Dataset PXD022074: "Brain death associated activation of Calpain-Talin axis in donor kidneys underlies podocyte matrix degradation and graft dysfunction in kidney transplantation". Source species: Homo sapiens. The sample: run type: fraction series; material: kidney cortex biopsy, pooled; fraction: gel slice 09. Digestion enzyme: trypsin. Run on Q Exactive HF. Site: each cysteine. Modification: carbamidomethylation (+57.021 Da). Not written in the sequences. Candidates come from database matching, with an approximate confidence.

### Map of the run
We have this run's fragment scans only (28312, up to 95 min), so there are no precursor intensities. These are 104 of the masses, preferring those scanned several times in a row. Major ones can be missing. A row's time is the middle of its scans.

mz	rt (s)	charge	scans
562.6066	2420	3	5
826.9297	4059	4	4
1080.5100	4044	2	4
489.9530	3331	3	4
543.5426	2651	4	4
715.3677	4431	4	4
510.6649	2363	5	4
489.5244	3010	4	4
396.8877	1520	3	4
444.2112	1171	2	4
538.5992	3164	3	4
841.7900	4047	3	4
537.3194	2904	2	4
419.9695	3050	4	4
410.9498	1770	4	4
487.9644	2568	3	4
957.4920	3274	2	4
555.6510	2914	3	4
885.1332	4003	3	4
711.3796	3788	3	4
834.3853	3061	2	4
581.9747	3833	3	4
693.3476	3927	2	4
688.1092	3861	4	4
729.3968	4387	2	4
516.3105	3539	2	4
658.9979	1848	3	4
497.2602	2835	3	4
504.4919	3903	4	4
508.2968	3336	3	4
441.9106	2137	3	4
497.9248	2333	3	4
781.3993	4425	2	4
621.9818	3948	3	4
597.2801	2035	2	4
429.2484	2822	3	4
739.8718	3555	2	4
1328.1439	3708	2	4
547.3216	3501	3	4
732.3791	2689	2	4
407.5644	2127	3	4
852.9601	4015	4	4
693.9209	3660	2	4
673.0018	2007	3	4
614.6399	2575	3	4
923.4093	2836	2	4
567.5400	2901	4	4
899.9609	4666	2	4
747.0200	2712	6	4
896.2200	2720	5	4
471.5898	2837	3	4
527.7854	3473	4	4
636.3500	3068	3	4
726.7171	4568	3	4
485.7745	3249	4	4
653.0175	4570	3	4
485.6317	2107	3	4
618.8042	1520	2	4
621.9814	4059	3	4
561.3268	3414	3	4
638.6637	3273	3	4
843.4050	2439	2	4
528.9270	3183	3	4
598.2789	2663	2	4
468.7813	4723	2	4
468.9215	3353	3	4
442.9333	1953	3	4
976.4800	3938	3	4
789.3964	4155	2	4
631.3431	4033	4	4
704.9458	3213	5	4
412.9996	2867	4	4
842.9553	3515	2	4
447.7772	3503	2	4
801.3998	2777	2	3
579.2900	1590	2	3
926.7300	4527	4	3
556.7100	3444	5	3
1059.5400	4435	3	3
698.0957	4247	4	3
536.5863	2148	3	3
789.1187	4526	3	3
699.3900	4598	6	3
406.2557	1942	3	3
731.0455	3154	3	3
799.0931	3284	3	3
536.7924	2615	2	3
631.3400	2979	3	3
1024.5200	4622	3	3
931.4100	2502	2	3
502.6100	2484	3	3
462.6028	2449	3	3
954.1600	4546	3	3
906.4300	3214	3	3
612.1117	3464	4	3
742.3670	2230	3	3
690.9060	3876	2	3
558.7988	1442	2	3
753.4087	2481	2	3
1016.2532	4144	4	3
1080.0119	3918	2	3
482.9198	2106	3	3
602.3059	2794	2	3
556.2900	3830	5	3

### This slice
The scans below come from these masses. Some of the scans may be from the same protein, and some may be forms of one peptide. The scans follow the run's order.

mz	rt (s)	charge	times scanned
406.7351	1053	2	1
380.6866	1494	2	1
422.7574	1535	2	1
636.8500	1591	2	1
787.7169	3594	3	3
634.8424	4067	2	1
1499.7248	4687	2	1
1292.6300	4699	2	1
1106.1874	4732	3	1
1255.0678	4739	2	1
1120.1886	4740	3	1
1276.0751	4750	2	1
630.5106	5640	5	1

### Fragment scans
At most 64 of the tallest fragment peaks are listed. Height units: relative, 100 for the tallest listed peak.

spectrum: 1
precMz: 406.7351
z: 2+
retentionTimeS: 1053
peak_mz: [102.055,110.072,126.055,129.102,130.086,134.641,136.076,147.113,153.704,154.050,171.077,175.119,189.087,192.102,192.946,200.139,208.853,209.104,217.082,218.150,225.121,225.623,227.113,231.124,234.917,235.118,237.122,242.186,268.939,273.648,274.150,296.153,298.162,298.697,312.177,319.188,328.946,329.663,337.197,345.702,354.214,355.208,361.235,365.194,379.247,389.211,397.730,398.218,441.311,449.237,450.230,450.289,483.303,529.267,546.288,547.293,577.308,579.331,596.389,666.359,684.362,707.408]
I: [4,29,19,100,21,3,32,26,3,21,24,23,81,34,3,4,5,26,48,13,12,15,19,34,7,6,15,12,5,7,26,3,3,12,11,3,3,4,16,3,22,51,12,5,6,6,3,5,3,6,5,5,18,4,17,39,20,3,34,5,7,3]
Candidate sequences:
1) SELKHAK, 95%
Source protein: Delta-1-pyrroline-5-carboxylate synthase (ALDH18A1, P54886)
Explained peaks: y1 = 147.113, y2 = 218.150, y3 = 355.208, y4 = 483.303, y5 = 596.389, y5(2+) = 298.697, b2 = 217.082, b5(2+) = 298.162, b6 = 666.359, y1-18 = 129.102, y1-17 = 130.086, y2-18 = 200.139, y3-18 = 337.197, y6-18(2+) = 354.214, b5-18 = 577.308, a2 = 189.087, parent-18(2+) = 397.730, parent-17(2+) = 398.218, int. LKH = 379.247, E immonium = 102.055, H immonium = 110.072

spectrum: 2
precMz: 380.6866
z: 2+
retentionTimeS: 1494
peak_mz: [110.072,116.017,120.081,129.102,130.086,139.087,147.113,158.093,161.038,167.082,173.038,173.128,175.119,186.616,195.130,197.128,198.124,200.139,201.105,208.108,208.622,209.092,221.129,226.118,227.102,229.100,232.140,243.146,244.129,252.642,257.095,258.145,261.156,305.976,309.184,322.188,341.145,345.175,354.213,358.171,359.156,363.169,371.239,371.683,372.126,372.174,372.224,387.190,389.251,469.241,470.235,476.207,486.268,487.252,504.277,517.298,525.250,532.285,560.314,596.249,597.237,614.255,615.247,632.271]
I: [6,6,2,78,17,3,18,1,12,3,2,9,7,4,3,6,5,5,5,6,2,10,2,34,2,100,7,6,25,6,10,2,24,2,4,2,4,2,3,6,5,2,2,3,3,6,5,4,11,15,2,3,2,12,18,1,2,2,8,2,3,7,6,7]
Candidate sequences: unidentified

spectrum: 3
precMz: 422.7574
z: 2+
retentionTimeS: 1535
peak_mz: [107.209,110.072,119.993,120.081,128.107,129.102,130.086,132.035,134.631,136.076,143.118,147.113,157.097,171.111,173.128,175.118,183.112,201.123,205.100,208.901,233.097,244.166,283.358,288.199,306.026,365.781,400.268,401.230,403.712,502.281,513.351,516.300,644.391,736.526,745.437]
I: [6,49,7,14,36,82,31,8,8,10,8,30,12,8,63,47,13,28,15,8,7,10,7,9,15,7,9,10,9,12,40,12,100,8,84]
Candidate sequences:
1) VTMLRPK, 99%
Source protein: Double-strand break repair protein MRE11 (MRE11, P49959)
Explained peaks: y1 = 147.113, y2 = 244.166, y3 = 400.268, y4 = 513.351, y5 = 644.391, y6 = 745.437, b2 = 201.123, y1-18 = 129.102, y1-17 = 130.086, b2-18 = 183.112, a2 = 173.128, int. TM-28 = 205.100, int. TM = 233.097, int. MLR = 401.230, int. TMLR = 502.281

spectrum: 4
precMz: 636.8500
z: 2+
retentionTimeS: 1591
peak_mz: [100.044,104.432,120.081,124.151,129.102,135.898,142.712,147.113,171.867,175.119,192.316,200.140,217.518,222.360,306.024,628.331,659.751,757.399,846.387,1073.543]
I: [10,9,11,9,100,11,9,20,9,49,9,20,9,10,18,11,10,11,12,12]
Candidate sequences:
1) KAEEAVNEVKR, 80%
Source protein: Protein CBFA2T3 (CBFA2T3, O75081) (or a close relative), if the peptide is right
Explained peaks: y1 = 175.119, y9 = 1073.543, b2 = 200.140, b6 = 628.331

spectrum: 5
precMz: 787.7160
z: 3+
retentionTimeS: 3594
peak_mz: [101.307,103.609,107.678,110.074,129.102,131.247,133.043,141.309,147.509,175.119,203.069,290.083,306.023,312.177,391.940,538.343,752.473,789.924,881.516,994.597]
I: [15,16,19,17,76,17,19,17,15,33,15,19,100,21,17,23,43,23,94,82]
Candidate sequences:
1) DSKCEYPAACNALETLLIHR, 90%
Source protein: Delta-1-pyrroline-5-carboxylate synthase (ALDH18A1, P54886)
Explained peaks: y1 = 175.119, y2 = 312.177, y4 = 538.343, y6 = 752.473, y7 = 881.516, y8 = 994.597, y14(2+) = 789.924, b2 = 203.069, H immonium = 110.074, C(cam) immonium = 133.043

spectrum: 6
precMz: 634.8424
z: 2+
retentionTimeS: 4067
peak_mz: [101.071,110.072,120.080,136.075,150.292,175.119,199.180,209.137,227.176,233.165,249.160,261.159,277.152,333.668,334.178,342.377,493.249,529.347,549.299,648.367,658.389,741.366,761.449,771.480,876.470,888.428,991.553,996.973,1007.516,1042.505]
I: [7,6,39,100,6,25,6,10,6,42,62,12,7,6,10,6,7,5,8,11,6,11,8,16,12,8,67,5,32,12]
Candidate sequences:
1) ILGPFSNFFAR, 98%
Source protein: TBC1 domain family member 14 (TBC1D14, Q9P2M4)
Explained peaks: y1 = 175.119, y6 = 741.366, y7 = 888.428, y8(2+) = 493.249, y9 = 1042.505, b2 = 227.176, b8 = 876.470, a2 = 199.180, F immonium = 120.080
Probable co-eluting peptide: FIMDLVSSLSR [z=2] - b2 = 261.159, y5 = 549.299, y6 = 648.367, y7 = 761.449, y9 = 1007.516

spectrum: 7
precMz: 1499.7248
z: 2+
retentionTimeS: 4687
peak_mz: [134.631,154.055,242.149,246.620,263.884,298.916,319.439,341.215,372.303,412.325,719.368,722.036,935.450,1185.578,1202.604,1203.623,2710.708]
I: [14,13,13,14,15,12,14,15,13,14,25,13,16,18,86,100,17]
Candidate sequences:
1) AAVVLCMDVGFTMSNSIPGIESPFEQAK, 60%
Source protein: X-ray repair cross-complementing protein 5 (XRCC5, P13010), if the peptide is right
Explained peaks: y6 = 719.368, y8 = 935.450, y11 = 1202.604, b3 = 242.149, b4 = 341.215, y11-17 = 1185.578

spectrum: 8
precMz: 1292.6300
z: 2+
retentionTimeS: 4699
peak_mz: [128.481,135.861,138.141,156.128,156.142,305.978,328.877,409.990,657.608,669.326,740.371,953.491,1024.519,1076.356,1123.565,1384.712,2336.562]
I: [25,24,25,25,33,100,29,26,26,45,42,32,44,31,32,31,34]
Candidate sequences:
1) GCGLCVLYNYLFVAGGVAPAGPDGR isolated at M+1, 55%
Source protein: Kelch repeat and BTB domain-containing protein 11 (KBTBD11, O94819), if the peptide is right
Explained peaks: y7 = 669.326, y8 = 740.371, y11 = 953.491, y12 = 1024.519, y13 = 1123.565

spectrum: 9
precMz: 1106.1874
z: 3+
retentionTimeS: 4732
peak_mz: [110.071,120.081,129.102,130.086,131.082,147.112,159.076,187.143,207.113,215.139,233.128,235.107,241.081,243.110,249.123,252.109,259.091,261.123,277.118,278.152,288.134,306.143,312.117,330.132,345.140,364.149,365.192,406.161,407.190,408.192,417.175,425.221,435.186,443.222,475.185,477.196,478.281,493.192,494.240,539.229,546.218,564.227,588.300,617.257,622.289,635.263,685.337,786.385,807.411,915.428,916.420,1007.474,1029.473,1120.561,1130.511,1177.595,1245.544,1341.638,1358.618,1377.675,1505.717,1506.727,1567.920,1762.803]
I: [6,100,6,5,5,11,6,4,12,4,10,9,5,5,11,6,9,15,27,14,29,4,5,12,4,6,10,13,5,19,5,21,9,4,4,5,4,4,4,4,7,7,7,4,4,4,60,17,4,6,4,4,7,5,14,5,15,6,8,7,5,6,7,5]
Candidate sequences:
1) ASFEEASNQLINHIEQFLDTNETPYFMK, 99%
Source protein: X-ray repair cross-complementing protein 5 (XRCC5, P13010)
Explained peaks: y1 = 147.112, y2 = 278.152, y3 = 425.221, y5 = 685.337, y6 = 786.385, y7 = 915.428, y8 = 1029.473, y9 = 1130.511, y10 = 1245.544, y11 = 1358.618, y12 = 1505.717, y14 = 1762.803, y22(2+) = 1341.638, b2 = 159.076, b3 = 306.143, b4 = 435.186, b5 = 564.227, b6 = 635.263, y1-18 = 129.102, y1-17 = 130.086, y2-17 = 261.123, y3-17 = 408.192, b3-18 = 288.134, b4-18 = 417.175, b5-18 = 546.218, b6-18 = 617.257, a2 = 131.082, a4 = 407.190, int. SF-28 = 207.113, int. SF = 235.107, int. EE-18 = 241.081, int. NQ = 243.110, int. FE-28 = 249.123, int. NH = 252.109, int. EE = 259.091, int. FE = 277.118, int. EEA-18 = 312.117, int. EEA = 330.132, int. TNE = 345.140, int. SFE = 364.149, int. INH = 365.192, int. FEE = 406.161, int. SNQL = 443.222, int. FEEA = 477.196, int. SFEE = 493.192, int. PYFM = 539.229, H immonium = 110.071, F immonium = 120.081, y12 M+1 = 1506.727

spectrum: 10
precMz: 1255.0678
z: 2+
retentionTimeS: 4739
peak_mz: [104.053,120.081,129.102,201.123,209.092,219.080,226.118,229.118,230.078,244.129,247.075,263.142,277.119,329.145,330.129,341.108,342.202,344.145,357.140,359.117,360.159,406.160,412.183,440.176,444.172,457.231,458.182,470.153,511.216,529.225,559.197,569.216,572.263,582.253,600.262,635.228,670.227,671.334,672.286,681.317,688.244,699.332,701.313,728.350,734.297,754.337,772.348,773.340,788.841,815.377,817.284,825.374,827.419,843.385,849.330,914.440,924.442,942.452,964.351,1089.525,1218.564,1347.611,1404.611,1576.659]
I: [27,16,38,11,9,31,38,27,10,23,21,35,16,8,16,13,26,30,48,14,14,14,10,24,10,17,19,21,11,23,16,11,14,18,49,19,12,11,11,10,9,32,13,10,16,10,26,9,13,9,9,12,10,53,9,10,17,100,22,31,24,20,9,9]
Candidate sequences:
1) DKPSGDTAAVFEEGGDVDDLLDMI, 99%
Source protein: X-ray repair cross-complementing protein 5 (XRCC5, P13010)
Explained peaks: y2 = 263.142, b2 = 244.129, b6 = 600.262, b7 = 701.313, b8 = 772.348, b9 = 843.385, b10 = 942.452, b11 = 1089.525, b12 = 1218.564, b13 = 1347.611, b16(2+) = 788.841, y3-18 = 360.159, b2-18 = 226.118, b6-18 = 582.253, b8-18 = 754.337, b9-18 = 825.374, b10-18 = 924.442, int. DL-28 = 201.123, int. DM-28 = 219.080, int. DL = 229.118, int. GGD = 230.078, int. DM = 247.075, int. FE = 277.119, int. GGDV = 329.145, int. DVD = 330.129, int. DLL = 342.202, int. DDL = 344.145, int. PSGD = 357.140, int. EGGD = 359.117, int. FEE = 406.160, int. DDLL = 457.231, int. PSGDTA = 529.225, M immonium = 104.053, F immonium = 120.081

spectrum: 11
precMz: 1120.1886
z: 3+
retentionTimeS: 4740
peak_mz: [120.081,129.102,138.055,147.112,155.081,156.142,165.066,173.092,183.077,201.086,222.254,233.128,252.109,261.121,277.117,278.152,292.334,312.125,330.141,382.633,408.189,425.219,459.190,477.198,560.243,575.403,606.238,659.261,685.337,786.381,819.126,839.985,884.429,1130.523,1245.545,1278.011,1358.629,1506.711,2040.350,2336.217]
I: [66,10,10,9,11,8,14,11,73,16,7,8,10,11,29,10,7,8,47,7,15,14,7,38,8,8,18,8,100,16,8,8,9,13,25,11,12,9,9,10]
Candidate sequences:
1) (ac)-ASFEEASNQLINHIEQFLDTNETPYFMK, 40%
Source protein: X-ray repair cross-complementing protein 5 (XRCC5, P13010), if the peptide is right
Explained peaks: y1 = 147.112, y2 = 278.152, y3 = 425.219, y5 = 685.337, y6 = 786.381, y9 = 1130.523, y10 = 1245.545, y11 = 1358.629, b2 = 201.086, b4 = 477.198, b5 = 606.238, y1-18 = 129.102, y3-17 = 408.189, b2-18 = 183.077, b3-18 = 330.141, b4-18 = 459.190, b6-18 = 659.261, a2 = 173.092, int. PY-28 = 233.128, int. NH = 252.109, int. PY = 261.121, int. FE = 277.117, F immonium = 120.081

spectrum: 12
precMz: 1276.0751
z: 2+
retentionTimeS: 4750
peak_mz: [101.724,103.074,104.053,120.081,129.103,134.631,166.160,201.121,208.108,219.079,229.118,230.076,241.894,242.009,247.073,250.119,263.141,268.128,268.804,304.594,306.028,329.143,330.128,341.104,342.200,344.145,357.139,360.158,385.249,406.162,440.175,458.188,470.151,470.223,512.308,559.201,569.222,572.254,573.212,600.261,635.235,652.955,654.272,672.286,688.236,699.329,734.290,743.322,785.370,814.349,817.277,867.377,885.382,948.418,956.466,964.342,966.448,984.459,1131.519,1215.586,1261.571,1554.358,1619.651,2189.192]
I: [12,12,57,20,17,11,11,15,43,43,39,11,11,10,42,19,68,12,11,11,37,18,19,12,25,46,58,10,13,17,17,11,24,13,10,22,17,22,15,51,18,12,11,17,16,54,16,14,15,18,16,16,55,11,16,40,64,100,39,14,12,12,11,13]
Candidate sequences:
1) (ac)-DKPSGDTAAVFEEGGDVDDLLDMI, 40%
Source protein: X-ray repair cross-complementing protein 5 (XRCC5, P13010), if the peptide is right
Explained peaks: y2 = 263.141, b4 = 470.223, b7 = 743.322, b8 = 814.349, b9 = 885.382, b10 = 984.459, b11 = 1131.519, y3-18 = 360.158, b2-18 = 268.128, b9-18 = 867.377, b10-18 = 966.448, a10 = 956.466, int. GGD = 230.076, int. GGDV = 329.143, int. DVD = 330.128, int. DLL = 342.200, int. DDL = 344.145, int. PSGD = 357.139, int. PSGDT = 458.188, M immonium = 104.053, F immonium = 120.081

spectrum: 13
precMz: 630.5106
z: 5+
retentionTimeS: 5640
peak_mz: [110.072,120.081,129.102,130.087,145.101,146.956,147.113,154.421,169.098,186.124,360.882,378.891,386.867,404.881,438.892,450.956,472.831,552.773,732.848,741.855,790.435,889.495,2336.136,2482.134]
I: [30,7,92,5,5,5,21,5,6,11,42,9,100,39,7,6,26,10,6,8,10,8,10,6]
Candidate sequences: no peptide assigned

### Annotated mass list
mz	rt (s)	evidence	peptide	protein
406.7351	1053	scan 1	SELKHAK	ALDH18A1
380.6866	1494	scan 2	unassigned	-
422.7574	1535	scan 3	VTMLRPK	MRE11
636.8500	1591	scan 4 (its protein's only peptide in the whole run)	KAEEAVNEVKR (uncertain)	CBFA2T3 (or a close relative), if the peptide is right (rests on one peptide)
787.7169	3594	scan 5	DSKCEYPAACNALETLLIHR	ALDH18A1
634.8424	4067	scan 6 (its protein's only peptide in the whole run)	ILGPFSNFFAR	TBC1D14 (rests on one peptide)
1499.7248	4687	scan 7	AAVVLCMDVGFTMSNSIPGIESPFEQAK (uncertain)	XRCC5, if the peptide is right
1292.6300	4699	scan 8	GCGLCVLYNYLFVAGGVAPAGPDGR isolated at M+1 (uncertain)	KBTBD11, if the peptide is right
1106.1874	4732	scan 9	ASFEEASNQLINHIEQFLDTNETPYFMK	XRCC5
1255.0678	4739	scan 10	DKPSGDTAAVFEEGGDVDDLLDMI	XRCC5
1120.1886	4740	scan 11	(ac)-ASFEEASNQLINHIEQFLDTNETPYFMK (only a guess)	XRCC5, if the peptide is right
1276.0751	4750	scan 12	(ac)-DKPSGDTAAVFEEGGDVDDLLDMI (only a guess)	XRCC5, if the peptide is right
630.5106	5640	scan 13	unassigned	-

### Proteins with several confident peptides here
- Scans 1 and 5: 2 peptides of Delta-1-pyrroline-5-carboxylate synthase (ALDH18A1, P54886). These scans cover residues 65-71 and 603-622 of its 795 residues.
- Scans 9 and 10: 2 peptides of X-ray repair cross-complementing protein 5 (XRCC5, P13010). These scans cover residues 607-634 and 709-732 of its 732 residues. Scans 7, 11 and 12 may belong here too.